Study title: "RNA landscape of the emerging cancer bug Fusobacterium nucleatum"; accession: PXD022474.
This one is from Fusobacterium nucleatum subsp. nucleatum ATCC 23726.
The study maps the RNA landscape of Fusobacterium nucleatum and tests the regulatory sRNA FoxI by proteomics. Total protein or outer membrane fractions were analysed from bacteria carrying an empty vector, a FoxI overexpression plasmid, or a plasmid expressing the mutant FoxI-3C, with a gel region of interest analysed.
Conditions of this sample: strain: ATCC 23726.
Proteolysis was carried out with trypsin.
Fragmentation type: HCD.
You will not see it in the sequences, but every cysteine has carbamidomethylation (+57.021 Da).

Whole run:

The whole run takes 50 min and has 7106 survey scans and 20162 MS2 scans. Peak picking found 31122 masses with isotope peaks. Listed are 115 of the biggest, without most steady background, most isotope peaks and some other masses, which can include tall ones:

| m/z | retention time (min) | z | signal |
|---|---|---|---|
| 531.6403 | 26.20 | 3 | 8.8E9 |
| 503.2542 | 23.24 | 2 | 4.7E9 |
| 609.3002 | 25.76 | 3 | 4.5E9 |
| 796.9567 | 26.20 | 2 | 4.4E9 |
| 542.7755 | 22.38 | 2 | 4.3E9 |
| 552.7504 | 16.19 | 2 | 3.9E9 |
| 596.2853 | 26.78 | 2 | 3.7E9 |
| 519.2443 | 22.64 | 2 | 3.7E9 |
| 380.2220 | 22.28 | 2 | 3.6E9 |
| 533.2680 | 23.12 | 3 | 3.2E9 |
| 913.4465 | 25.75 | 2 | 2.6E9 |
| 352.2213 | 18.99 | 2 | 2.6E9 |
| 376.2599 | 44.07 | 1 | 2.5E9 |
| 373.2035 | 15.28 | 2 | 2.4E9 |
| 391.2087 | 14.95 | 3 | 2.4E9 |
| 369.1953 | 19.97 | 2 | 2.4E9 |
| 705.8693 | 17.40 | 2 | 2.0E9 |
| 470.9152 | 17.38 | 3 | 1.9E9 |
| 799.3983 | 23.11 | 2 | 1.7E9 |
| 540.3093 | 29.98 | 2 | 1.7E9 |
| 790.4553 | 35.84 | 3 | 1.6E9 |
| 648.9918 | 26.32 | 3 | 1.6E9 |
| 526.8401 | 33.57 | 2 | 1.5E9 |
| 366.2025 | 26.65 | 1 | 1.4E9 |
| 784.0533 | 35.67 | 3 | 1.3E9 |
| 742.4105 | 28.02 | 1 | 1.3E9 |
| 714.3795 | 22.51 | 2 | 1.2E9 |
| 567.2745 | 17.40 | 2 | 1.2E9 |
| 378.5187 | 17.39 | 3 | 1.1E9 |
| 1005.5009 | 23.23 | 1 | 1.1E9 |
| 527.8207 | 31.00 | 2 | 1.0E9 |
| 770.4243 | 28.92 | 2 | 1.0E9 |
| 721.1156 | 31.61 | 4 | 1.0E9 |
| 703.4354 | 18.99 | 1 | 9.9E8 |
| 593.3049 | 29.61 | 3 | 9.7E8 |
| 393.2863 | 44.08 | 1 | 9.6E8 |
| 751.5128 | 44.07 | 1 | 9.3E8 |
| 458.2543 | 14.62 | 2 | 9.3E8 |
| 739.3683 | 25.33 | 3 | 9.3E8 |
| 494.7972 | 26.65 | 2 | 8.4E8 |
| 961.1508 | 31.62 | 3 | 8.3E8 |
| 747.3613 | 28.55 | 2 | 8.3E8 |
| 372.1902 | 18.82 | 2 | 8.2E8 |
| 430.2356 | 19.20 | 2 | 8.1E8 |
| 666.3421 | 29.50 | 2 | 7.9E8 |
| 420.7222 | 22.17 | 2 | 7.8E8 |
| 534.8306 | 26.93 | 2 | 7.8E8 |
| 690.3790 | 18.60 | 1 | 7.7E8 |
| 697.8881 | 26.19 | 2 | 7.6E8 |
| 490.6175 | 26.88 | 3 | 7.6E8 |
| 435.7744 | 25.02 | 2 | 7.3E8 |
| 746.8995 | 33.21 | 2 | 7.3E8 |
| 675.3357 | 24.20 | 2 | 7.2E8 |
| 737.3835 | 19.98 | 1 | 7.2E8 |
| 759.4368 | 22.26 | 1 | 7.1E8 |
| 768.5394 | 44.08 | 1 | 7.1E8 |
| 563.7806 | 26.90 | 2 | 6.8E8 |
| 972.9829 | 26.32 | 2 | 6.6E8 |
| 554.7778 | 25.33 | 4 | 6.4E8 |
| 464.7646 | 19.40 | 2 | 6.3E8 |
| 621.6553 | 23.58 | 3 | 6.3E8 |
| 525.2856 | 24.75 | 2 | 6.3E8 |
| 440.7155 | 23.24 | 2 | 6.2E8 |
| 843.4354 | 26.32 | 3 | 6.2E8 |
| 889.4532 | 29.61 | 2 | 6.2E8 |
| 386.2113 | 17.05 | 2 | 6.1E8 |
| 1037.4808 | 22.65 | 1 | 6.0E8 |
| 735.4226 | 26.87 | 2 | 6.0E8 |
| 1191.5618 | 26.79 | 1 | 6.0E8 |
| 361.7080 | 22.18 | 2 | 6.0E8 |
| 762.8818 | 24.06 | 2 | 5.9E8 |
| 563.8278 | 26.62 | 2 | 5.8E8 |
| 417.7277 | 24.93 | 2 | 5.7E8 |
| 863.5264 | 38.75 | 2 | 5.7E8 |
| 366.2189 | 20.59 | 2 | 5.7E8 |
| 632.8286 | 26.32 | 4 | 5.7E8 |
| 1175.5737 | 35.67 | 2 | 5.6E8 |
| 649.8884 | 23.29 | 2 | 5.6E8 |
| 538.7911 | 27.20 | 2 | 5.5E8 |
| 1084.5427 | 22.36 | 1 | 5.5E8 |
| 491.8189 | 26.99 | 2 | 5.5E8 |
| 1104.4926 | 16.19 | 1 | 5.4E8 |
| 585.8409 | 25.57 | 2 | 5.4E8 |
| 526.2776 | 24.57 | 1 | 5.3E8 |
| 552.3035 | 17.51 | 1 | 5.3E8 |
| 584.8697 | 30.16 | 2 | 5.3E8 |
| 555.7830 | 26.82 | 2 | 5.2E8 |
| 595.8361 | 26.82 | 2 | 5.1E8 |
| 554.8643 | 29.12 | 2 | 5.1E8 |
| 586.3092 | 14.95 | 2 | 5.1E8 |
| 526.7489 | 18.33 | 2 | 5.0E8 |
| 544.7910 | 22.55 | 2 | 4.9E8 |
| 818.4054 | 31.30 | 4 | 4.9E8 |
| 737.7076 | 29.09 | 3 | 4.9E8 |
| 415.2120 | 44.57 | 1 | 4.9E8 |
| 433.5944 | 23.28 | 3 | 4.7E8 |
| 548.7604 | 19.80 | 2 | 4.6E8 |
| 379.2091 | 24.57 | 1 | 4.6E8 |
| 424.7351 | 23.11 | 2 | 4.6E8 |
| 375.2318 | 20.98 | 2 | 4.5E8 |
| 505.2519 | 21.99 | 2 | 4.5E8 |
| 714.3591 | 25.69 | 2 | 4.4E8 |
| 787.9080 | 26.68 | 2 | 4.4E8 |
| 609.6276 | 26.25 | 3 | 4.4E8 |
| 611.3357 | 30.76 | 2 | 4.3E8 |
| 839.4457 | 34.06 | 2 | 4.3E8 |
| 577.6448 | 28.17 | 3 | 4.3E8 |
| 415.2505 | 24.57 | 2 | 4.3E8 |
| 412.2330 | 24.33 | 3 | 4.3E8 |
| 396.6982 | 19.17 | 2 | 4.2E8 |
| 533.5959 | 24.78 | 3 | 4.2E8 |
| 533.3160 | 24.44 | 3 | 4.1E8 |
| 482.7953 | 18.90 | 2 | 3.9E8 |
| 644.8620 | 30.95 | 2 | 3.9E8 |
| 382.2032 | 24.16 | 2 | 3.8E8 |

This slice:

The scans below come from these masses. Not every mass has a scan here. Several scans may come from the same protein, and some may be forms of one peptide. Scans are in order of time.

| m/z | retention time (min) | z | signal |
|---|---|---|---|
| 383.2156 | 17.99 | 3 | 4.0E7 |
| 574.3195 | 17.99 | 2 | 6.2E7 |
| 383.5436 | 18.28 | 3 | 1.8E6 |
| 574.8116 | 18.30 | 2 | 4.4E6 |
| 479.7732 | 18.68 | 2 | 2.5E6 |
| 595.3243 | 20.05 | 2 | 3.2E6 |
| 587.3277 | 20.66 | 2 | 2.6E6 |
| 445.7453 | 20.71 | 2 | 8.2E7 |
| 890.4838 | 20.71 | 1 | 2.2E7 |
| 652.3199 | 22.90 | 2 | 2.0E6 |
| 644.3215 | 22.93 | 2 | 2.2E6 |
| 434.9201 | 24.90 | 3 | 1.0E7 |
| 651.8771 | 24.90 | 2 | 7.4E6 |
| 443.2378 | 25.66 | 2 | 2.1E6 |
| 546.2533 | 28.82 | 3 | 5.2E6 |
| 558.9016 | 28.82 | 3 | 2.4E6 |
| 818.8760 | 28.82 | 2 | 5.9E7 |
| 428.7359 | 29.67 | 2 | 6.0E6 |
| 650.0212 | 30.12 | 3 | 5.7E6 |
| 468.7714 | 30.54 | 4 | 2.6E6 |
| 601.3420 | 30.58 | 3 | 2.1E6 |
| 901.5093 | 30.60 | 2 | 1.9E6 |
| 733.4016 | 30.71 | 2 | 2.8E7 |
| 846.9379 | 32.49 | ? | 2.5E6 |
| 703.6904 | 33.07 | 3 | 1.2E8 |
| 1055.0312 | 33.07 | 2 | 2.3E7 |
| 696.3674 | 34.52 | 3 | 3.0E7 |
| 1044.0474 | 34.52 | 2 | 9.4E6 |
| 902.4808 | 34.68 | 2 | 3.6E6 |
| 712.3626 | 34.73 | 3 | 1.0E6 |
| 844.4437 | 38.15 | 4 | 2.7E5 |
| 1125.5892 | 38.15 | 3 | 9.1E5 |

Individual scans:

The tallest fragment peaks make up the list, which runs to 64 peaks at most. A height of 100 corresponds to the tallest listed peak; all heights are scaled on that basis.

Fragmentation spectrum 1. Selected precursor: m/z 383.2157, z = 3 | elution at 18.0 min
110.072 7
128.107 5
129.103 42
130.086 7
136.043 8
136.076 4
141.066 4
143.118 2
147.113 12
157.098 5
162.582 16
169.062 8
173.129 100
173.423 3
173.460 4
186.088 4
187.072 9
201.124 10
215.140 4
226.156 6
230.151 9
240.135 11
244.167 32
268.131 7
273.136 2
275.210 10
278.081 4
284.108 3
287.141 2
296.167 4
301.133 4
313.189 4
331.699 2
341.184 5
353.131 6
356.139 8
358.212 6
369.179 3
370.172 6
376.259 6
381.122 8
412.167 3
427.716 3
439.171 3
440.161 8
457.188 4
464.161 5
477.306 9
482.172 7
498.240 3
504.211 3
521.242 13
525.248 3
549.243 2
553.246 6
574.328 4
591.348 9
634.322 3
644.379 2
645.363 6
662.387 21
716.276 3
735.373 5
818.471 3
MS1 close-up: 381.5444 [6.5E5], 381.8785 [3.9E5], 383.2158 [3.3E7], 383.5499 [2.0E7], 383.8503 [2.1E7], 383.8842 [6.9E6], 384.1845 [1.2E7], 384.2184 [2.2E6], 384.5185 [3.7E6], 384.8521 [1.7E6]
Peak labels: 147.113: y1, 275.210: y2, 376.259: y3, 477.306: y4, 591.348: y5, 662.387: y6, 331.699: y6(2+), 818.471: y8, 201.124: b2, 129.103: y1-H2O, 130.086: y1-NH3, 230.151: y4-H2O(2+), 574.328: y5-NH3, 644.379: y6-H2O, 645.363: y6-NH3, 369.179: b4-H2O, 173.129: a2, 157.098: int GV, 169.062: int EG-H2O, 186.088: int AN, 187.072: int EG
Best candidate: SLEGVANTTKK (prob. 0.99)
Source protein: Alcohol dehydrogenase, iron-dependent (HMPREF0397_0443, D5RB58)

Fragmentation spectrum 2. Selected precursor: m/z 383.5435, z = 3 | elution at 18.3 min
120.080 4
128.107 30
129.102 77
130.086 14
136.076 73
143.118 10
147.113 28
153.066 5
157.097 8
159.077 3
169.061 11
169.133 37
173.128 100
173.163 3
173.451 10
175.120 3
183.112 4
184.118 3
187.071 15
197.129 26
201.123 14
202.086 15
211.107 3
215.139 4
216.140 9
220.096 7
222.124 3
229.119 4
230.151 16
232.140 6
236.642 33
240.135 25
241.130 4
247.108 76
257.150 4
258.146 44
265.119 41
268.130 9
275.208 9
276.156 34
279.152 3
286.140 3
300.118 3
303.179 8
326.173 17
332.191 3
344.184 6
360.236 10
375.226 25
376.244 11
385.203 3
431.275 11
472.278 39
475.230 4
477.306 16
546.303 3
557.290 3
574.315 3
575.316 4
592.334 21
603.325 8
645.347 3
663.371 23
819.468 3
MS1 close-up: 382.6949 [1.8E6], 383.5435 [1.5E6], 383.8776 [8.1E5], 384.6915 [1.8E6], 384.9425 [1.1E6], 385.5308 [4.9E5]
Compared with scan 1, this peptide measures about 0.98 Da heavier. Recurring here: scan 1's b2, y1, y2 and y4. Shifted by that mass, divided by the ion's charge: scan 1's y5 to 592.334, y6 to 663.371, y6(2+) to 332.191, y8 to 819.468.
Peak labels: 147.113: y1, 275.208: y2, 477.306: y4, 592.334: y5, 663.371: y6, 332.191: y6(2+), 819.468: y8, 201.123: b2, 557.290: b6, 129.102: y1-H2O, 130.086: y1-NH3, 230.151: y4-H2O(2+), 574.315: y5-H2O, 575.316: y5-NH3, 645.347: y6-H2O, 183.112: b2-H2O, 173.128: a2, 268.130: int EGV-H2O, 286.140: int EGV
Best candidate: SLEGVAN(+0.98)TTKK (prob. 0.99)
Source protein: Alcohol dehydrogenase, iron-dependent (HMPREF0397_0443, D5RB58)

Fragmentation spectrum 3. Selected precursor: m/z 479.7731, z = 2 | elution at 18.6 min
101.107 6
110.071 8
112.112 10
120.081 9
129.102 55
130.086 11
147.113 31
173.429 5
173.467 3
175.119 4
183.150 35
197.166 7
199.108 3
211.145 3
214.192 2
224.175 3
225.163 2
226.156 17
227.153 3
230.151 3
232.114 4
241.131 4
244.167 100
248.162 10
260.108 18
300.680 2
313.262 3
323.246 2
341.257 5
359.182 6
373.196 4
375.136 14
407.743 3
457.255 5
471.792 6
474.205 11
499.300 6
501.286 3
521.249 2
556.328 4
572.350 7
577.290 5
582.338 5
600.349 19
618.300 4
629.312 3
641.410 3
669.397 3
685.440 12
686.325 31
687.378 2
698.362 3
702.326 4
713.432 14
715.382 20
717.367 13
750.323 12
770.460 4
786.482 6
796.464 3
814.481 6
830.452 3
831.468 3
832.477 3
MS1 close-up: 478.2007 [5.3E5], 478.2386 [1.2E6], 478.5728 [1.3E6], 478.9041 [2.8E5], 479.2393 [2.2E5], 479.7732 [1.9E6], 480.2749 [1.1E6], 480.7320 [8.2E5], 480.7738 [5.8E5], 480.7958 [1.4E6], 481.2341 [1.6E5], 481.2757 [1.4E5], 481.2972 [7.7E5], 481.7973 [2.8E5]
Peak labels: 147.113: y1, 244.167: y2, 618.300: y5, 717.367: y6, 359.182: y6(2+), 830.452: y7, 341.257: b3, 501.286: b4, 600.349: b5, 300.680: b5(2+), 715.382: b6, 129.102: y1-H2O, 130.086: y1-NH3, 226.156: y2-H2O, 224.175: b2-H2O, 225.163: b2-NH3, 323.246: b3-H2O, 582.338: b5-H2O, 698.362: b6-NH3, 101.107: a1, 214.192: a2, 313.262: a3, 375.136: int CVD, 474.205: int VCVD
Best candidate: KIVCVDPK (prob. 0.99)
Source protein: Alcohol dehydrogenase, iron-dependent (HMPREF0397_0443, D5RB58)

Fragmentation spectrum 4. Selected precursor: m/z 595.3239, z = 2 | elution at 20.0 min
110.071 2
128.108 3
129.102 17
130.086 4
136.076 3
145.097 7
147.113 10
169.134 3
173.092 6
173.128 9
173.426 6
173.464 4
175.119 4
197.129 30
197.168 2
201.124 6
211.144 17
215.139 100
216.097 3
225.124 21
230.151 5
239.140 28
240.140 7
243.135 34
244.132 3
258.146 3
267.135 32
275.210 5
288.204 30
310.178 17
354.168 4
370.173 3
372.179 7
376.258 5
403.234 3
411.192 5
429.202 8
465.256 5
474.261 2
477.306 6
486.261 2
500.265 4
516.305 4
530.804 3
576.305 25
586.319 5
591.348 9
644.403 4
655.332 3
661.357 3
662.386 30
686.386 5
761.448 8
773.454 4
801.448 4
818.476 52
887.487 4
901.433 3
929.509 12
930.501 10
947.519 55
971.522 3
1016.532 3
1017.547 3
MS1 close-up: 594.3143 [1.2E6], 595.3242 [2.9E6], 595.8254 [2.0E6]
Compared with scan 1, the neutral mass is about 42.01 Da heavier. The peaks in common include scan 1's y1, y2, y3, y4, y5, y6 and y8. Shifted by that mass: that scan's b2 to 243.135.
Peak labels: 147.113: y1, 275.210: y2, 376.258: y3, 477.306: y4, 591.348: y5, 662.386: y6, 761.448: y7, 818.476: y8, 947.519: y9, 474.261: y9(2+), 530.804: y10(2+), 243.135: b2, 372.179: b3, 429.202: b4, 129.102: y1-H2O, 130.086: y1-NH3, 801.448: y8-NH3, 929.509: y9-H2O, 930.501: y9-NH3, 465.256: y9-H2O(2+), 225.124: b2-H2O, 354.168: b3-H2O, 411.192: b4-H2O, 215.139: a2, 586.319: precursor-H2O(2+), 216.097: int NT, 230.151: int TK
Best candidate: (+42.01)-SLEGVANTTKK (prob. 0.75)
Source protein: Alcohol dehydrogenase, iron-dependent (HMPREF0397_0443, D5RB58), if the peptide is right

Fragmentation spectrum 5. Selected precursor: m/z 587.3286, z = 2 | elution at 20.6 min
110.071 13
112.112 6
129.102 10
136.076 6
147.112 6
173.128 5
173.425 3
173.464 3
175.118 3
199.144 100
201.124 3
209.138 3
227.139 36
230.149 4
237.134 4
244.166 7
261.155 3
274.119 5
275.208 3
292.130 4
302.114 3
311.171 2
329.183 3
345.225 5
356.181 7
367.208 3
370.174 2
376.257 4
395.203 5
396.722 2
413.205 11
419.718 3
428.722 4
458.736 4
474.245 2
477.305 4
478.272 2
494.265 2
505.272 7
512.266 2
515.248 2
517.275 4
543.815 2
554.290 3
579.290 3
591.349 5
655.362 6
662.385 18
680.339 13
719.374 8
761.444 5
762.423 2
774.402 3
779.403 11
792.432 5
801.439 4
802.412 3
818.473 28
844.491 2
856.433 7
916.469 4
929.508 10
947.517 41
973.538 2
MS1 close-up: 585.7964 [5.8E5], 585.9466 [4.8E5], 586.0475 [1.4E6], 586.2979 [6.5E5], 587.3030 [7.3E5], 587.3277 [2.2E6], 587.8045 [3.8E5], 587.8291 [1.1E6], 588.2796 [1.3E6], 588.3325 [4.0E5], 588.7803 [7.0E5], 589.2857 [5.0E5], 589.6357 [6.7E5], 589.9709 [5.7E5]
Peak labels: 147.112: y1, 275.208: y2, 376.257: y3, 477.305: y4, 591.349: y5, 662.385: y6, 761.444: y7, 818.473: y8, 947.517: y9, 227.139: b2, 356.181: b3, 413.205: b4, 512.266: b5, 129.102: y1-H2O, 801.439: y8-NH3, 929.508: y9-H2O, 494.265: b5-H2O, 505.272: b10-H2O(2+), 199.144: a2, 230.149: int TK
Best candidate: (+26.02)-SLEGVANTTKK (prob. 0.40)
Source protein: Alcohol dehydrogenase, iron-dependent (HMPREF0397_0443, D5RB58), if the peptide is right

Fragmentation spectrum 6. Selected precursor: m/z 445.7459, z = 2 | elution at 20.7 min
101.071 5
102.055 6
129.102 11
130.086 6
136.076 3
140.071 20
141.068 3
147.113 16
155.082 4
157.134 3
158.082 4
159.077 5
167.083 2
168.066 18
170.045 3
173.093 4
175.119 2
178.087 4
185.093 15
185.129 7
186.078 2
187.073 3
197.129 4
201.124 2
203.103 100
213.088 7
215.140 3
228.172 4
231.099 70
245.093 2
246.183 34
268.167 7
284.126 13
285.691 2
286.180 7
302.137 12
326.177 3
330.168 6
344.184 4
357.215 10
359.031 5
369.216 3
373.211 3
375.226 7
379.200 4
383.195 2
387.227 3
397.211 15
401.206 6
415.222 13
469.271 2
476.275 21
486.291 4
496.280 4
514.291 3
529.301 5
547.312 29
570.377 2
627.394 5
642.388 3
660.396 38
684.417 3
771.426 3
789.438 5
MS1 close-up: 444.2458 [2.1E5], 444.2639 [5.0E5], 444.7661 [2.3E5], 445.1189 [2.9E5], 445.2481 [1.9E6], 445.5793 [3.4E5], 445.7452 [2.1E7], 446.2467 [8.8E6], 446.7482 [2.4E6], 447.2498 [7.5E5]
Peak labels: 147.113: y1, 246.183: y2, 375.226: y3, 476.275: y4, 547.312: y5, 660.396: y6, 789.438: y7, 231.099: b2, 344.184: b3, 415.222: b4, 129.102: y1-H2O, 130.086: y1-NH3, 228.172: y2-H2O, 357.215: y3-H2O, 529.301: y5-H2O, 642.388: y6-H2O, 771.426: y7-H2O, 213.088: b2-H2O, 326.177: b3-H2O, 397.211: b4-H2O, 203.103: a2, 387.227: a4, 155.082: int AT-H2O, 157.134: int LA-CO, 173.093: int AT, 185.129: int LA, 268.167: int LAT-H2O, 284.126: int ATE-H2O, 286.180: int LAT, 302.137: int ATE, 330.168: int TEV, 401.206: int ATEV, 102.055: Imm-E
Best candidate: TELATEVK (prob. 0.99)
Source protein: Alcohol dehydrogenase, iron-dependent (HMPREF0397_0443, D5RB58)

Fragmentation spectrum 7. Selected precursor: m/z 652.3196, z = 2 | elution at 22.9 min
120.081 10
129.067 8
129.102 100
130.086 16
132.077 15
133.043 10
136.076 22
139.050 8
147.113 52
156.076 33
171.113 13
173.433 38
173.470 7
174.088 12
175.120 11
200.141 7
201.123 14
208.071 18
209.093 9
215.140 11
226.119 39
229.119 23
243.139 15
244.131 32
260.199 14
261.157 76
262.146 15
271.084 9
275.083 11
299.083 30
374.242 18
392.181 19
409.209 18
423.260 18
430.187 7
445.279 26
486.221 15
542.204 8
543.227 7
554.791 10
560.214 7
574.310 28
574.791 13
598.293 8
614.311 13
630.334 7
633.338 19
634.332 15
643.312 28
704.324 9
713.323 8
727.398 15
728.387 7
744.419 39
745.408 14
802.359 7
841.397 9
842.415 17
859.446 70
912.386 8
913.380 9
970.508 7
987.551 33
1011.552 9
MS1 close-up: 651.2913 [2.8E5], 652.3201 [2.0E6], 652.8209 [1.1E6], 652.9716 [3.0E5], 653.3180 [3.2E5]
Peak labels: 147.113: y1, 261.157: y2, 374.242: y3, 445.279: y4, 574.310: y5, 744.419: y7, 859.446: y8, 987.551: y9, 560.214: b4, 430.187: b7(2+), 129.102: y1-H2O, 130.086: y1-NH3, 244.131: y2-NH3, 727.398: y7-NH3, 842.415: y8-NH3, 970.508: y9-NH3, 299.083: b2-H2O, 542.204: b4-H2O, 912.386: b8-H2O, 913.380: b8-NH3, 129.067: a1, 643.312: precursor-H2O(2+), 171.113: int GL, 133.043: Imm-C(cam)
Best candidate: (+42.01)-NCKDGLEALNK (prob. 0.90)
Source protein: Alcohol dehydrogenase, iron-dependent (HMPREF0397_0443, D5RB58)

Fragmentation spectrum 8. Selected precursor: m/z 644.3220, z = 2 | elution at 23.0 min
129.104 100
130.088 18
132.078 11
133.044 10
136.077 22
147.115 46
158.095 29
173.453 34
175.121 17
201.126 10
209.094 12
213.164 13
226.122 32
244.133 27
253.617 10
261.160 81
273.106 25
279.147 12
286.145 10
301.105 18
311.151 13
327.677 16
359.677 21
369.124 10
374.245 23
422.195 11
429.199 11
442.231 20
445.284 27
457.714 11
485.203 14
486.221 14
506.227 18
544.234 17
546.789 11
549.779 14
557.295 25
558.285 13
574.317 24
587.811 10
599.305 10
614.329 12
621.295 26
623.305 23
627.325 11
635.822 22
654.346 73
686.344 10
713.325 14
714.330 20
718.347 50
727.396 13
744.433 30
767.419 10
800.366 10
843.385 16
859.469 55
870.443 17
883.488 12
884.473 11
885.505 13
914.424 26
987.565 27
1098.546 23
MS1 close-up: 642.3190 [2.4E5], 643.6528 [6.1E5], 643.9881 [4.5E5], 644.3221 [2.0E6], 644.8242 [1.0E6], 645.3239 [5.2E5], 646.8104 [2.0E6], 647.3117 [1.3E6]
Relative to scan 7, this peptide measures about 16.00 Da lighter. Recurring here: scan 7's y1, y2, y3, y4, y7 and y9. Shifted by that mass, divided by the ion's charge: scan 7's b7(2+) to 422.195.
Peak labels: 147.115: y1, 261.160: y2, 374.245: y3, 445.284: y4, 744.433: y7, 859.469: y8, 987.565: y9, 301.105: b2, 429.199: b3, 544.234: b4, 714.330: b6, 843.385: b7, 422.195: b7(2+), 914.424: b8, 457.714: b8(2+), 129.104: y1-H2O, 130.088: y1-NH3, 244.133: y2-NH3, 557.295: y5-NH3, 273.106: a2, 686.344: a6, 635.822: precursor-NH3(2+), 286.145: int DGL, 133.044: Imm-C(cam)
Best candidate: (+26.02)-NCKDGLEALNK (prob. 0.90)
Source protein: Alcohol dehydrogenase, iron-dependent (HMPREF0397_0443, D5RB58)

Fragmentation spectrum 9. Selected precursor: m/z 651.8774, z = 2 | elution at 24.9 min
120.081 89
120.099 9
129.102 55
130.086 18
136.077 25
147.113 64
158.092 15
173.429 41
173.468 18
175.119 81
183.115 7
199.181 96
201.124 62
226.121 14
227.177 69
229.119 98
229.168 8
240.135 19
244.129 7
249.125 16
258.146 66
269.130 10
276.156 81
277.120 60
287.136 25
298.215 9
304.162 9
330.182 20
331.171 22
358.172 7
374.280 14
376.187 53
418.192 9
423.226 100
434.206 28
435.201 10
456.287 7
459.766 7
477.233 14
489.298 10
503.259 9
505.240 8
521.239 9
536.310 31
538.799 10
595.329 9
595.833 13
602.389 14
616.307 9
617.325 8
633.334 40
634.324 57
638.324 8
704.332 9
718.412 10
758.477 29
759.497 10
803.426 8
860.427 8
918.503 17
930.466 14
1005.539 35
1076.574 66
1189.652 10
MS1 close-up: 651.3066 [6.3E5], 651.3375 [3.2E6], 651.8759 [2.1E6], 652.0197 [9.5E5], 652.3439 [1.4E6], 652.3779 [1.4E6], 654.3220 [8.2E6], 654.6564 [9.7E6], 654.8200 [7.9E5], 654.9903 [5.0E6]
Peak labels: 147.113: y1, 374.280: y3, 489.298: y4, 602.389: y5, 758.477: y7, 918.503: y8, 459.766: y8(2+), 1005.539: y9, 1076.574: y10, 538.799: y10(2+), 1189.652: y11, 595.329: y11(2+), 227.177: b2, 298.215: b3, 129.102: y1-H2O, 130.086: y1-NH3, 199.181: a2, 595.833: y11(2+) 13C
Best candidate: ILASCGVLDKVK (prob. 0.99)
Source protein: Alcohol dehydrogenase, iron-dependent (HMPREF0397_0443, D5RB58)

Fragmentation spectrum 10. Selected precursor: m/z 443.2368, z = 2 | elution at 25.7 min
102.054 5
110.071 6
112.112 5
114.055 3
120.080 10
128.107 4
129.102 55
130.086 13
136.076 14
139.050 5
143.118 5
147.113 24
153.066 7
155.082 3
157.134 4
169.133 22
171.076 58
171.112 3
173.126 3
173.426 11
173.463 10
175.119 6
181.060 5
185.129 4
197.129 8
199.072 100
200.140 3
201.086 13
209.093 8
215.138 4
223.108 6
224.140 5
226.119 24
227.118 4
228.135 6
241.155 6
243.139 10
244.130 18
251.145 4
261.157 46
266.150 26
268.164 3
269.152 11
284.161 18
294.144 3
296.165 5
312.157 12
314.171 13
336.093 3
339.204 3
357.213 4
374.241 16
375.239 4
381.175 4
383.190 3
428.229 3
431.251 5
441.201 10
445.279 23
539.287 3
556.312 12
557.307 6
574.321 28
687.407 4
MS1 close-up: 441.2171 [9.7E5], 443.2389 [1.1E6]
Relative to scan 8, the neutral mass is about 402.17 Da lighter. Recurring here: scan 8's y1, y2, y3 and y4. Shifted by that mass: that scan's b6 to 312.157 (b3 here).
Peak labels: 147.113: y1, 261.157: y2, 374.241: y3, 445.279: y4, 574.321: y5, 687.407: y6, 199.072: b2, 312.157: b3, 441.201: b4, 129.102: y1-H2O, 130.086: y1-NH3, 244.130: y2-NH3, 357.213: y3-NH3, 556.312: y5-H2O, 181.060: b2-H2O, 294.144: b3-H2O, 114.055: a1, 171.076: a2, 284.161: a3, 143.118: int GL-CO, 157.134: int AL-CO, 171.112: int GL, 185.129: int AL, 200.140: int LN-CO, 201.086: int EA, 228.135: int LN, 314.171: int LEA, 102.054: Imm-E
Best candidate: (+26.02)-DGLEALNK (prob. 0.85)
Source protein: Alcohol dehydrogenase, iron-dependent (HMPREF0397_0443, D5RB58)

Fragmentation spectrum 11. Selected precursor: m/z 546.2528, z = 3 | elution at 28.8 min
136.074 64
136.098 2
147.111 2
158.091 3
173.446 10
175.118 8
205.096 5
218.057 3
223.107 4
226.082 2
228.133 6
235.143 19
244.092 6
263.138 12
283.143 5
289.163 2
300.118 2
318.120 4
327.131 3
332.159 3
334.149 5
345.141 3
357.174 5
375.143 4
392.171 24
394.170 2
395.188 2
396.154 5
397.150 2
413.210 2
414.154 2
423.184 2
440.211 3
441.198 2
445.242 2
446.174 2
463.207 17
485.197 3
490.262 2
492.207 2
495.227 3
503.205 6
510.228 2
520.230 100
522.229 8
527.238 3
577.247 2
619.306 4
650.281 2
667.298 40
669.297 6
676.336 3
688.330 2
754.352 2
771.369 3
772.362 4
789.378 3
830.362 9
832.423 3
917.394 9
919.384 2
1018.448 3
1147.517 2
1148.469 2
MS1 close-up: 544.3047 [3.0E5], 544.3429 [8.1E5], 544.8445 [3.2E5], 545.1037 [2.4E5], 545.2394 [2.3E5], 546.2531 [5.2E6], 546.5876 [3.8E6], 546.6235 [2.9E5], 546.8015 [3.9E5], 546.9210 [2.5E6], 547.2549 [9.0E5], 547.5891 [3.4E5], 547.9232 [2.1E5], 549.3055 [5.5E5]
Peak labels: 175.118: y1, 392.171: y3, 463.207: y4, 520.230: y5, 667.298: y6, 334.149: y6(2+), 830.362: y7, 917.394: y8, 1018.448: y9, 263.138: b2, 490.262: b4, 619.306: b5, 158.091: y1-NH3, 318.120: y2-NH3, 375.143: y3-NH3, 446.174: y4-NH3, 503.205: y5-NH3, 789.378: b7-H2O, 235.143: a2, 205.096: int FG, 218.057: int GC, 226.082: int NE-H2O, 228.133: int LN, 244.092: int NE, 327.131: int NET-H2O, 345.141: int NET, 357.174: int LNE, 136.074: Imm-Y
Best candidate: YVLNETSYFGAGCR (prob. 0.99)
Source protein: Alcohol dehydrogenase, iron-dependent (HMPREF0397_0443, D5RB58)

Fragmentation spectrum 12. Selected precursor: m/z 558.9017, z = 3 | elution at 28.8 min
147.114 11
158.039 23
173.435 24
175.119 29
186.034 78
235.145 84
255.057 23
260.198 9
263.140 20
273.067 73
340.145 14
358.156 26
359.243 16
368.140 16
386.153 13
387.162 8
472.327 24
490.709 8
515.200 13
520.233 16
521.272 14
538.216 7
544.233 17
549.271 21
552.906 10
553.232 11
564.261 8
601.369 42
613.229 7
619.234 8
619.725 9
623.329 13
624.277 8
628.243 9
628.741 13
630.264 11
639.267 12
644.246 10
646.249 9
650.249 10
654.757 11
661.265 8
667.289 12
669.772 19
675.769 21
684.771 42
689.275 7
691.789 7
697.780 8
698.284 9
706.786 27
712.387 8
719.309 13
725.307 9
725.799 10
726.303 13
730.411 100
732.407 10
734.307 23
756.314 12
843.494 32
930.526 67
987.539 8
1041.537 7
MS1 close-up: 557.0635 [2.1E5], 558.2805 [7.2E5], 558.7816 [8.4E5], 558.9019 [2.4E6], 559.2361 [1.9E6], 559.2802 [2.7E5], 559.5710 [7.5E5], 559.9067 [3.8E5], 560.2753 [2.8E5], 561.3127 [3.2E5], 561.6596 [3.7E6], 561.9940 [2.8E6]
Peak labels: 175.119: y1, 520.233: y5, 650.249: y11(2+), 706.786: y12(2+), 756.314: y13(2+), 263.140: b2, 697.780: y12-H2O(2+), 235.145: a2, 552.906: precursor-H2O(3+), 553.232: precursor-NH3(3+), 698.284: y12-H2O(2+) 13C
Best candidate: YVLNETSYFGAGCR plus a calcium ion in place of two protons (+37.947 Da), site not determined (prob. 0.40)
Source protein: Alcohol dehydrogenase, iron-dependent (HMPREF0397_0443, D5RB58), if the peptide is right

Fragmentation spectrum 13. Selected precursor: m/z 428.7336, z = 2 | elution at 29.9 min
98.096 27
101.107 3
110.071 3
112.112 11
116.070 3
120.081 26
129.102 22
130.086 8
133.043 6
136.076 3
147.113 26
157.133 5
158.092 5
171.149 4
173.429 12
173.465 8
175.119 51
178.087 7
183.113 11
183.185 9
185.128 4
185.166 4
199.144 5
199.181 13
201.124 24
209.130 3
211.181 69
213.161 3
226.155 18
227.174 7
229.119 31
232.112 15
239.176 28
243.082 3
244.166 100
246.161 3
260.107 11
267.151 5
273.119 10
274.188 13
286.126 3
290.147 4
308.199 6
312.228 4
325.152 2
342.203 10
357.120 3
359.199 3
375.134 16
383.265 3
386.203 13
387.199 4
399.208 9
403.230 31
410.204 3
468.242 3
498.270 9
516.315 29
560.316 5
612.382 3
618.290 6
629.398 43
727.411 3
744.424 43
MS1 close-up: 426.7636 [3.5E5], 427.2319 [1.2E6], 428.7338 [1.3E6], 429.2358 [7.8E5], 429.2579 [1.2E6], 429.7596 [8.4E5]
Relative to scan 3, this peptide measures about 102.08 Da lighter. Recurring here: scan 3's y1, y2 and y5. Moved by the same mass: scan 3's b3 to 239.176 (b2 here), b4 to 399.208 (b3 here), b5 to 498.270 (b4 here).
Peak labels: 147.113: y1, 244.166: y2, 359.199: y3, 618.290: y5, 239.176: b2, 399.208: b3, 498.270: b4, 129.102: y1-H2O, 130.086: y1-NH3, 226.155: y2-H2O, 112.112: a1, 211.181: a2, 375.134: int CVD, 101.107: Imm-K, 133.043: Imm-C(cam)
Best candidate: (+26.02)-IVCVDPK (prob. 0.90)
Source protein: Alcohol dehydrogenase, iron-dependent (HMPREF0397_0443, D5RB58)

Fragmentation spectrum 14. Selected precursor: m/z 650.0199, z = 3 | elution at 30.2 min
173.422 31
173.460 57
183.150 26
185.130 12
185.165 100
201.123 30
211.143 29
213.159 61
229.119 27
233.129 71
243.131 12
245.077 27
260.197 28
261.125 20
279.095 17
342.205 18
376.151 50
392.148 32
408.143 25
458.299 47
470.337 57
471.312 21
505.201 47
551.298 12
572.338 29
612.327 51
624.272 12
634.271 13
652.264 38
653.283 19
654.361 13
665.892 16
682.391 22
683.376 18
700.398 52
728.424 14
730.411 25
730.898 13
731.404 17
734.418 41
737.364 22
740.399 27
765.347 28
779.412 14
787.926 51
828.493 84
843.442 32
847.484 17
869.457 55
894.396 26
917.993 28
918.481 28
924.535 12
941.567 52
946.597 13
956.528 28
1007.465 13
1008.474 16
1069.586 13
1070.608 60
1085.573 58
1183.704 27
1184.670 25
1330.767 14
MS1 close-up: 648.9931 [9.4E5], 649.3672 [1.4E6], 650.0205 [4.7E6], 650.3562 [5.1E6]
Peak labels: 260.197: y2, 458.299: y4, 572.338: y5, 700.398: y6, 828.493: y7, 941.567: y8, 1070.608: y9, 1183.704: y10, 1330.767: y11, 665.892: y11(2+), 730.411: y12(2+), 787.926: y13(2+), 869.457: y14(2+), 917.993: y15(2+), 612.327: y15(3+), 211.143: b2, 765.347: b6, 1007.465: b8, 682.391: y6-H2O, 683.376: y6-NH3, 924.535: y8-NH3, 779.412: y13-NH3(2+), 737.364: b12-NH3(2+), 183.150: a2, 376.151: int PYD, 392.148: int DEF, 408.143: int YDE, 652.264: int PYDEF, 1008.474: b8 13C
Best candidate: IPYDEFLEIKQNPTIK (prob. 0.99)
Source protein: Alcohol dehydrogenase, iron-dependent (HMPREF0397_0443, D5RB58)

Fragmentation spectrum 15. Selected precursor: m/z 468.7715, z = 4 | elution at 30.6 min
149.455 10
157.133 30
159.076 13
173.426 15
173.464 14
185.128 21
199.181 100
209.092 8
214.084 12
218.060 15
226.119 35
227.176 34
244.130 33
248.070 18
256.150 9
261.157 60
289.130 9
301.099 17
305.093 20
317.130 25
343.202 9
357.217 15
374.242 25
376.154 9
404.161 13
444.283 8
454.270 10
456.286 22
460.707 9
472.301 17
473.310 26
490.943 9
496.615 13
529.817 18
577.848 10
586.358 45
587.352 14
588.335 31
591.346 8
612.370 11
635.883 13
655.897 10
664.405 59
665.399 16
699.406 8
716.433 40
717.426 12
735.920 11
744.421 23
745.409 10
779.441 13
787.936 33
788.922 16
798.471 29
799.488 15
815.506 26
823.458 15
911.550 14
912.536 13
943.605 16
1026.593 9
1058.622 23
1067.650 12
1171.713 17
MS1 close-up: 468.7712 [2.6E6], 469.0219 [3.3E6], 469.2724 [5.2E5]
Compared with scan 9, this peptide measures about 569.32 Da heavier. Recurring here: that scan's b2. Shifted by that mass, divided by the ion's charge: that scan's y1 to 716.433 (y6 here), y3 to 943.605 (y8 here), y4 to 1058.622 (y9 here), y5 to 1171.713 (y10 here), y8(2+) to 744.421 (y13(2+) here).
Peak labels: 261.157: y2, 374.242: y3, 473.310: y4, 588.335: y5, 716.433: y6, 815.506: y7, 943.605: y8, 472.301: y8(2+), 1058.622: y9, 529.817: y9(2+), 1171.713: y10, 586.358: y10(2+), 664.405: y12(2+), 744.421: y13(2+), 496.615: y13(3+), 787.936: y14(2+), 823.458: y15(2+), 227.176: b2, 244.130: y2-NH3, 357.217: y3-NH3, 456.286: y4-NH3, 699.406: y6-NH3, 798.471: y7-NH3, 577.848: y10-NH3(2+), 655.897: y12-NH3(2+), 199.181: a2, 157.133: int LA-CO, 159.076: int AS, 185.128: int LA, 218.060: int CG, 248.070: int SC, 305.093: int SCG, 317.130: int CGV, 343.202: int DKV, 404.161: int SCGV
Best candidate: ILASCGVLDKVKDVLNK (prob. 0.99)
Source protein: Alcohol dehydrogenase, iron-dependent (HMPREF0397_0443, D5RB58)

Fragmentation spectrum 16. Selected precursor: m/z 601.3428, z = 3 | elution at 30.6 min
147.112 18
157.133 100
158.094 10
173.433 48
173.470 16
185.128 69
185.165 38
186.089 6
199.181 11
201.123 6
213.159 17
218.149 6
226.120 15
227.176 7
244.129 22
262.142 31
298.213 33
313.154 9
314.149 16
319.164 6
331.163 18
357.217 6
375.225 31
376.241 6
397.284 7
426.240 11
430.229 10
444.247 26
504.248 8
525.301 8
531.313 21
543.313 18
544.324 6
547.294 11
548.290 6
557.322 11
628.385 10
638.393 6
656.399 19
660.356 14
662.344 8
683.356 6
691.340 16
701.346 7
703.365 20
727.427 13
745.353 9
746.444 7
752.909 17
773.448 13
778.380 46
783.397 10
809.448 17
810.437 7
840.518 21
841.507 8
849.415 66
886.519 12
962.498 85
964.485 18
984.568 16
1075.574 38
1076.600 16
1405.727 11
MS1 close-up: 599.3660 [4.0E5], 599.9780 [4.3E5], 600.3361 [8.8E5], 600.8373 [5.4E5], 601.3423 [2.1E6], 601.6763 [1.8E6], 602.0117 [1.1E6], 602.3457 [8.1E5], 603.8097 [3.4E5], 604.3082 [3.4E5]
Peak labels: 147.112: y1, 262.142: y2, 375.225: y3, 531.313: y5, 691.340: y6, 778.380: y7, 849.415: y8, 962.498: y9, 1075.574: y10, 1405.727: y13, 703.365: y13(2+), 752.909: y14(2+), 809.448: y15(2+), 185.128: b2, 298.213: b3, 397.284: b4, 727.427: b7, 840.518: b8, 244.129: y2-H2O, 357.217: y3-H2O, 157.133: a2, 185.165: int LV-CO, 199.181: int LL-CO, 213.159: int LV, 227.176: int LL, 331.163: int SDK, 430.229: int VSDK, 444.247: int SDKI
Best candidate: ALLVSDKILASCGVLDK (prob. 0.99)
Source protein: Alcohol dehydrogenase, iron-dependent (HMPREF0397_0443, D5RB58)
Probable co-eluting peptide: NAQLLIDIGDK/2 at m/z 600.34, with 186.089: b2, 314.149: b3, 319.164: y3, 660.356: y6, 886.519: y8

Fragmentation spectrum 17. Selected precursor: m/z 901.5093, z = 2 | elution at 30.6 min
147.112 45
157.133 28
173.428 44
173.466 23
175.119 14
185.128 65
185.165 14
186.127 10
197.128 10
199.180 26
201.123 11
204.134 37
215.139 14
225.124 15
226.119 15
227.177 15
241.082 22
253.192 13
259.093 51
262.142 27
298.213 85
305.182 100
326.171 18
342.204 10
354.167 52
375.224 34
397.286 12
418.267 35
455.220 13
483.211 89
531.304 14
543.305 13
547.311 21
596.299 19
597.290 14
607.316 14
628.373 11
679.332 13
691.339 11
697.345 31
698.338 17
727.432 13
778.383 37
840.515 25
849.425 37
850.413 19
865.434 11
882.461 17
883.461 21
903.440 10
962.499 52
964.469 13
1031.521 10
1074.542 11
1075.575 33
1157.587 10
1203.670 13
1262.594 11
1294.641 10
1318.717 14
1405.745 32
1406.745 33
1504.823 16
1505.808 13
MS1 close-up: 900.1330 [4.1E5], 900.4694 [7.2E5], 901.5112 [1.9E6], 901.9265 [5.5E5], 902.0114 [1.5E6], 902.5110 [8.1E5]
Same neutral mass as scan 16, at another charge and at about the same time. The peaks in common include that scan's y3, y5, y6, y7, y8, y9, y10 and y13.
Peak labels: 147.112: y1, 262.142: y2, 375.224: y3, 531.304: y5, 691.339: y6, 778.383: y7, 849.425: y8, 962.499: y9, 1075.575: y10, 1203.670: y11, 1318.717: y12, 1405.745: y13, 1504.823: y14, 185.128: b2, 298.213: b3, 397.286: b4, 727.432: b7, 840.515: b8, 157.133: a2, 1406.745: y13 13C
Best candidate: ALLVSDKILASCGVLDK (prob. 0.99)
Source protein: Alcohol dehydrogenase, iron-dependent (HMPREF0397_0443, D5RB58)

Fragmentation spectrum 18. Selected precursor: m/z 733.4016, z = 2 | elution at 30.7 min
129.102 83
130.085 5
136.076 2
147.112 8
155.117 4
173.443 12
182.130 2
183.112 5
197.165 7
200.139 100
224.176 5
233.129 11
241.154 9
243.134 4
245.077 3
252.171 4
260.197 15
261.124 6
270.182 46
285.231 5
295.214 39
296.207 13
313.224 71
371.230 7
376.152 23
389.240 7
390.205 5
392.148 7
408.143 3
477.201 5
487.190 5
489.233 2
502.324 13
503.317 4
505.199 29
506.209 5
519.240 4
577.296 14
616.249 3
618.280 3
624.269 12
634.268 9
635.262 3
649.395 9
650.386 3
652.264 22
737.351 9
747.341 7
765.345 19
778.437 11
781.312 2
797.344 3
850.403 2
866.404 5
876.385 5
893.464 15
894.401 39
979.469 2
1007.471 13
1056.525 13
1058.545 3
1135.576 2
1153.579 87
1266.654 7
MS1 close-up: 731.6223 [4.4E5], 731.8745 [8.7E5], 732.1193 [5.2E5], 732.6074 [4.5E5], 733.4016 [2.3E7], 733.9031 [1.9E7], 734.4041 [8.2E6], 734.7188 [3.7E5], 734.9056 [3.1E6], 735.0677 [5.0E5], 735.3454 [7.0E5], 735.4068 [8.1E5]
Peak labels: 147.112: y1, 260.197: y2, 389.240: y3, 502.324: y4, 649.395: y5, 778.437: y6, 893.464: y7, 1056.525: y8, 1153.579: y9, 577.296: y9(2+), 1266.654: y10, 200.139: b2, 313.224: b3, 129.102: y1-H2O, 130.085: y1-NH3, 371.230: y3-H2O, 1135.576: y9-H2O, 182.130: b2-H2O, 183.112: b2-NH3, 295.214: b3-H2O, 285.231: a3, 233.129: int PY-CO, 243.134: int LE, 245.077: int DE, 261.124: int PY, 376.152: int PYD, 390.205: int EFL, 392.148: int DEF, 408.143: int YDE, 489.233: int IPYD, 652.264: int PYDEF, 765.345: int PYDEFL, 136.076: Imm-Y
Best candidate: AKIPYDEFLEIK (prob. 0.99)
Source protein: Alcohol dehydrogenase, iron-dependent (HMPREF0397_0443, D5RB58)

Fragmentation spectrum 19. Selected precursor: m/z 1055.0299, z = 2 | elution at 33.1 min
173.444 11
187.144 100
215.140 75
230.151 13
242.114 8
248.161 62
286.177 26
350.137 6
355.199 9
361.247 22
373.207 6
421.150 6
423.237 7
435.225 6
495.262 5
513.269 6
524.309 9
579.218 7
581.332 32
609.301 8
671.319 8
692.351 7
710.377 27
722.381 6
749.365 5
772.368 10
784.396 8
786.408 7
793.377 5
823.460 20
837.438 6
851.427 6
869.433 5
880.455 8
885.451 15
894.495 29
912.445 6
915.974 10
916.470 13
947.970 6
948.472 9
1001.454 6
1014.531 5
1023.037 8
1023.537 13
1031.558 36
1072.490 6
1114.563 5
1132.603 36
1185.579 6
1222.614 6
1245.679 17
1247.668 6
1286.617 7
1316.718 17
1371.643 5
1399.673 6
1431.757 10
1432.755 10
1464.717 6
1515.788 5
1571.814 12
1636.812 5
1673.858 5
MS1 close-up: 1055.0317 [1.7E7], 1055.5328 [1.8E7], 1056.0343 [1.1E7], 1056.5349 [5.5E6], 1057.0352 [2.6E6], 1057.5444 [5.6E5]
Peak labels: 248.161: y2, 361.247: y3, 524.309: y4, 581.332: y5, 710.377: y6, 823.460: y7, 894.495: y8, 1031.558: y9, 1132.603: y10, 1245.679: y11, 1316.718: y12, 1431.757: y13, 912.445: y17(2+), 947.970: y18(2+), 215.140: b2, 286.177: b3, 373.207: b4, 1286.617: b13, 1399.673: b14, 793.377: b16(2+), 230.151: y2-H2O, 692.351: y6-H2O, 1014.531: y9-NH3, 1571.814: y15-CH4SO, 880.455: y17-CH4SO(2+), 915.974: y18-CH4SO(2+), 355.199: b4-H2O, 513.269: b6-H2O, 1222.614: b13-CH4SO, 187.144: a2, 1023.037: precursor-CH4SO(2+), 350.137: int EGY, 423.237: int ALTH, 435.225: int GYIT, 916.470: y18-CH4SO(2+) 13C, 948.472: y18(2+) 13C, 1023.537: precursor-CH4SO(2+) 13C, 1432.755: y13 13C
Best candidate: TIASTGM(+15.99)DALTHAIEGYITK (prob. 0.99)
Source protein: Alcohol dehydrogenase, iron-dependent (HMPREF0397_0443, D5RB58)

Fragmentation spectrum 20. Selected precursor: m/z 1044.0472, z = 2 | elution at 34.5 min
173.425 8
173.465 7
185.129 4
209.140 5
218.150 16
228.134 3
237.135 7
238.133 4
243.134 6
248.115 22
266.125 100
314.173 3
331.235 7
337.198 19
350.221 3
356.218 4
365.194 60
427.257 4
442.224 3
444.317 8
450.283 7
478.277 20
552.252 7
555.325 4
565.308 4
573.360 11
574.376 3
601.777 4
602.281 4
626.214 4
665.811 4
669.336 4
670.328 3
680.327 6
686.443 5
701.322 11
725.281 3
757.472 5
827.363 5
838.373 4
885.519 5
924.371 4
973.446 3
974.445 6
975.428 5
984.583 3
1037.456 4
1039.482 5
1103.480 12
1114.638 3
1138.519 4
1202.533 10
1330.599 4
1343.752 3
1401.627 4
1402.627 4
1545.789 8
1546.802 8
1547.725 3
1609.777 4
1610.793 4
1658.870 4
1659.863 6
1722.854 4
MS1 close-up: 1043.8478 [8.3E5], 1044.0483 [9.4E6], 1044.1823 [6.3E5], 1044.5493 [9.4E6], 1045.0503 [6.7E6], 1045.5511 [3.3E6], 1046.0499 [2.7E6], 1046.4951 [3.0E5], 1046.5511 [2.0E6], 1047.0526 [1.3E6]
Peak labels: 218.150: y2, 331.235: y3, 444.317: y4, 573.360: y5, 686.443: y6, 757.472: y7, 266.125: b3, 365.194: b4, 478.277: b5, 565.308: b6, 680.327: b7, 827.363: b8, 974.445: b9, 1103.480: b10, 552.252: b10(2+), 1202.533: b11, 601.777: b11(2+), 1330.599: b12, 665.811: b12(2+), 1401.627: b13, 701.322: b13(2+), 1343.752: y12-CH4SO, 248.115: b3-H2O, 1039.482: b10-CH4SO, 238.133: a3, 337.198: a4, 450.283: a5, 185.129: int AI, 209.140: int HV-CO, 228.134: int VQ, 237.135: int HV, 243.134: int IE, 314.173: int AIE, 350.221: int HVI, 356.218: int IEL, 427.257: int AIEL, 602.281: b11(2+) 13C, 1402.627: b13 13C
Best candidate: GAHVISDM(+15.99)FEVQAIELIAK (prob. 0.99)
Source protein: Alcohol dehydrogenase, iron-dependent (HMPREF0397_0443, D5RB58)

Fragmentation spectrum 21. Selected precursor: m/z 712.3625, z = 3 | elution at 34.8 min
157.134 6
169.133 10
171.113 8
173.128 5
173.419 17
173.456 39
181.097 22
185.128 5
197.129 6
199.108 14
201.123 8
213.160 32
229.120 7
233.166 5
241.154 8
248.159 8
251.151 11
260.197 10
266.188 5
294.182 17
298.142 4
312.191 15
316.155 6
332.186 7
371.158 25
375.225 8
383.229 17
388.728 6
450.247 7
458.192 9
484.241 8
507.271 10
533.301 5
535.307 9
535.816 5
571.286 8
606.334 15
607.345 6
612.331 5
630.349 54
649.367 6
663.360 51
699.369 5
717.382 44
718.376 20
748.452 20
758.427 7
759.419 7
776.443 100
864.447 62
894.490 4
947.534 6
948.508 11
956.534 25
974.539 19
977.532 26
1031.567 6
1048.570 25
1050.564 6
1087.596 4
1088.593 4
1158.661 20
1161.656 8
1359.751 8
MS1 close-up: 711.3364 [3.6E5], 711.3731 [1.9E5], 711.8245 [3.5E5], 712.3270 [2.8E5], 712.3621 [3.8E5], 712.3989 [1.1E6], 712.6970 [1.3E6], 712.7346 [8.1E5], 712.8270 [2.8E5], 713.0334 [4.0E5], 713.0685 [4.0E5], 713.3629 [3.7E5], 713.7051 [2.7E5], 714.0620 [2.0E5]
Peak labels: 248.159: y2, 894.490: y8, 241.154: b2, 312.191: b3, 507.271: y9-H2O(2+), 294.182: b3-H2O, 213.160: a2
Best candidate: (+26.02)-TIASTGM(+15.99)DALTHAIEGYITK (prob. 0.25)
Source protein: Alcohol dehydrogenase, iron-dependent (HMPREF0397_0443, D5RB58), if the peptide is right

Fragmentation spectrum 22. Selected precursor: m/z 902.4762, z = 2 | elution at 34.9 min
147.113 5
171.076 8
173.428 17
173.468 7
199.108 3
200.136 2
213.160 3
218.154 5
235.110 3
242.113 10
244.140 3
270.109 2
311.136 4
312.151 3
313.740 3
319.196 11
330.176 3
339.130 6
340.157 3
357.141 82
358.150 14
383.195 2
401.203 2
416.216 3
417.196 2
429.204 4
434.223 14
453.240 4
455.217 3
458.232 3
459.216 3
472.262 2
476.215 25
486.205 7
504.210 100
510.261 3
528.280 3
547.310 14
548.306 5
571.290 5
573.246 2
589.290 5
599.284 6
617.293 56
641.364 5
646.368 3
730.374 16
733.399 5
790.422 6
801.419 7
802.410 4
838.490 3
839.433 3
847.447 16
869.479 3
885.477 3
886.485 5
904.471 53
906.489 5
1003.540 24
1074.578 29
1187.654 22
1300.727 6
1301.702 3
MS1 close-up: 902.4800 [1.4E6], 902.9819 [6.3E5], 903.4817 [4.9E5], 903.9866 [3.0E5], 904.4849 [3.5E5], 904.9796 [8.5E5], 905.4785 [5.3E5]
Peak labels: 147.113: y1, 218.154: y2, 319.196: y3, 434.223: y4, 547.310: y5, 646.368: y6, 733.399: y7, 790.422: y8, 847.447: y9, 904.471: y10, 1003.540: y11, 1074.578: y12, 1187.654: y13, 1300.727: y14, 171.076: b2, 242.113: b3, 357.141: b4, 504.210: b5, 617.293: b6, 730.374: b7, 801.419: b8, 416.216: y4-H2O, 417.196: y4-NH3, 339.130: b4-H2O, 486.205: b5-H2O, 599.284: b6-H2O, 476.215: a5, 213.160: int VI, 401.203: int IDTA
Best candidate: (+26.02)-SGADFIIAVGGGSVIDTAK (prob. 0.90)
Source protein: Alcohol dehydrogenase, iron-dependent (HMPREF0397_0443, D5RB58)

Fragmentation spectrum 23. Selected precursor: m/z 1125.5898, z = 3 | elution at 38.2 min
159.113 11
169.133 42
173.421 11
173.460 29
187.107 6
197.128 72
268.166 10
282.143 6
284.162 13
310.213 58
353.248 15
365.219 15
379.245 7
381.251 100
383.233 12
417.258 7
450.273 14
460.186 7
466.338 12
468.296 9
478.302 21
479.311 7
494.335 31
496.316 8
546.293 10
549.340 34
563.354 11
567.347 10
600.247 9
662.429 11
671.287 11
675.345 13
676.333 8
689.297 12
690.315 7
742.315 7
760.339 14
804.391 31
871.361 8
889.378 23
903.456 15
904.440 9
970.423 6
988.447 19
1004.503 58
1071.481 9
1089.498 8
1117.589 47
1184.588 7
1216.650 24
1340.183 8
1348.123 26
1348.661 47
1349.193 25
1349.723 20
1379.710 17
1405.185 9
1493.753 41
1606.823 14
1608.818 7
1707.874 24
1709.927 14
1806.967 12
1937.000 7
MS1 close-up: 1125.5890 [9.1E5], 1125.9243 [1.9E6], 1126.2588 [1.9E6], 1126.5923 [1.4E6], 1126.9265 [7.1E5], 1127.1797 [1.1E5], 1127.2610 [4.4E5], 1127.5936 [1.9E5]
Peak labels: 417.258: y3, 546.293: y4, 675.345: y5, 804.391: y6, 903.456: y7, 1004.503: y8, 1117.589: y9, 1216.650: y10, 1379.710: y11, 1493.753: y12, 1606.823: y13, 1707.874: y14, 1806.967: y15, 187.107: b2, 284.162: b3, 383.233: b4, 496.316: b5, 567.347: b6, 365.219: b4-H2O, 478.302: b5-H2O, 549.340: b6-H2O, 662.429: b7-H2O, 159.113: a2, 310.213: int PVI, 381.251: int PVIA, 460.186: int PTTC, 494.335: int PVIAL
Best candidate: SVPVIALPTTCGTAAEVTINYVITVEEENRK (prob. 0.99)
Source protein: Alcohol dehydrogenase, iron-dependent (HMPREF0397_0443, D5RB58)

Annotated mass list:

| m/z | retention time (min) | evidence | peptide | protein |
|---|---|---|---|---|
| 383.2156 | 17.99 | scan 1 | SLEGVANTTKK | Alcohol dehydrogenase, iron-dependent (D5RB58) |
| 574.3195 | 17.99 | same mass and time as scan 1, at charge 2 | SLEGVANTTKK | Alcohol dehydrogenase, iron-dependent (D5RB58) |
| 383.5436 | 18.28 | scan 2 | SLEGVAN(+0.98)TTKK | Alcohol dehydrogenase, iron-dependent (D5RB58) |
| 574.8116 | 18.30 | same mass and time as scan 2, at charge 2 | SLEGVAN(+0.98)TTKK | Alcohol dehydrogenase, iron-dependent (D5RB58) |
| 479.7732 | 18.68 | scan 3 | KIVCVDPK | Alcohol dehydrogenase, iron-dependent (D5RB58) |
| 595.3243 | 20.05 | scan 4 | (+42.01)-SLEGVANTTKK (uncertain) | Alcohol dehydrogenase, iron-dependent (D5RB58), if the peptide is right |
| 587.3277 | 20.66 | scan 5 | (+26.02)-SLEGVANTTKK (only a guess) | Alcohol dehydrogenase, iron-dependent (D5RB58), if the peptide is right |
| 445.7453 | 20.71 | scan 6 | TELATEVK | Alcohol dehydrogenase, iron-dependent (D5RB58) |
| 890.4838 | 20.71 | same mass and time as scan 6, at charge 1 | TELATEVK | Alcohol dehydrogenase, iron-dependent (D5RB58) |
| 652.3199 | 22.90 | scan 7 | (+42.01)-NCKDGLEALNK | Alcohol dehydrogenase, iron-dependent (D5RB58) |
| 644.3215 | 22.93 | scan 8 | (+26.02)-NCKDGLEALNK | Alcohol dehydrogenase, iron-dependent (D5RB58) |
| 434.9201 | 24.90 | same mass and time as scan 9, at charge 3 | ILASCGVLDKVK | Alcohol dehydrogenase, iron-dependent (D5RB58) |
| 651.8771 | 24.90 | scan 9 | ILASCGVLDKVK | Alcohol dehydrogenase, iron-dependent (D5RB58) |
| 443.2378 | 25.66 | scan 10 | (+26.02)-DGLEALNK | Alcohol dehydrogenase, iron-dependent (D5RB58) |
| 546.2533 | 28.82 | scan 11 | YVLNETSYFGAGCR | Alcohol dehydrogenase, iron-dependent (D5RB58) |
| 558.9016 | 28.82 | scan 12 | YVLNETSYFGAGCR, carrying a calcium ion in place of two protons (+37.947 Da) at an undetermined site (only a guess) | Alcohol dehydrogenase, iron-dependent (D5RB58), if the peptide is right |
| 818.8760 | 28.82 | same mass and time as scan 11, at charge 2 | YVLNETSYFGAGCR | Alcohol dehydrogenase, iron-dependent (D5RB58) |
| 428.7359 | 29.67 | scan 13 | (+26.02)-IVCVDPK | Alcohol dehydrogenase, iron-dependent (D5RB58) |
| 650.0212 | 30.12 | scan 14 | IPYDEFLEIKQNPTIK | Alcohol dehydrogenase, iron-dependent (D5RB58) |
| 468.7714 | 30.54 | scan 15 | ILASCGVLDKVKDVLNK | Alcohol dehydrogenase, iron-dependent (D5RB58) |
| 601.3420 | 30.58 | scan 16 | ALLVSDKILASCGVLDK | Alcohol dehydrogenase, iron-dependent (D5RB58) |
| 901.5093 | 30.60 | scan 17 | ALLVSDKILASCGVLDK | Alcohol dehydrogenase, iron-dependent (D5RB58) |
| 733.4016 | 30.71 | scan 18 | AKIPYDEFLEIK | Alcohol dehydrogenase, iron-dependent (D5RB58) |
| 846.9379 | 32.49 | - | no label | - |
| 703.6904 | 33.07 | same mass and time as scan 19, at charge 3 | TIASTGM(+15.99)DALTHAIEGYITK | Alcohol dehydrogenase, iron-dependent (D5RB58) |
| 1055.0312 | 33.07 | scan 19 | TIASTGM(+15.99)DALTHAIEGYITK | Alcohol dehydrogenase, iron-dependent (D5RB58) |
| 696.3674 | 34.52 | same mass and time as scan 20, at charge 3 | GAHVISDM(+15.99)FEVQAIELIAK | Alcohol dehydrogenase, iron-dependent (D5RB58) |
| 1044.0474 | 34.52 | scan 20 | GAHVISDM(+15.99)FEVQAIELIAK | Alcohol dehydrogenase, iron-dependent (D5RB58) |
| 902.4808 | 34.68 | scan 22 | (+26.02)-SGADFIIAVGGGSVIDTAK | Alcohol dehydrogenase, iron-dependent (D5RB58) |
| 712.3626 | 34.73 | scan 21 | (+26.02)-TIASTGM(+15.99)DALTHAIEGYITK (only a guess) | Alcohol dehydrogenase, iron-dependent (D5RB58), if the peptide is right |
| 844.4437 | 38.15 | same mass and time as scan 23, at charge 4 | SVPVIALPTTCGTAAEVTINYVITVEEENRK | Alcohol dehydrogenase, iron-dependent (D5RB58) |
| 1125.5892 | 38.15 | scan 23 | SVPVIALPTTCGTAAEVTINYVITVEEENRK | Alcohol dehydrogenase, iron-dependent (D5RB58) |

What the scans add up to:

- Scans 1, 2, 3, 6, 7, 8, 9, 10, 11, 13, 14, 15, 16, 17, 18, 19, 20, 22 and 23: 16 peptides of Alcohol dehydrogenase, iron-dependent (HMPREF0397_0443, D5RB58). These scans cover residues 4-25, 32-103, 119-167 and 187-225 of its 234 residues. Scans 4, 5, 12 and 21 may belong here too.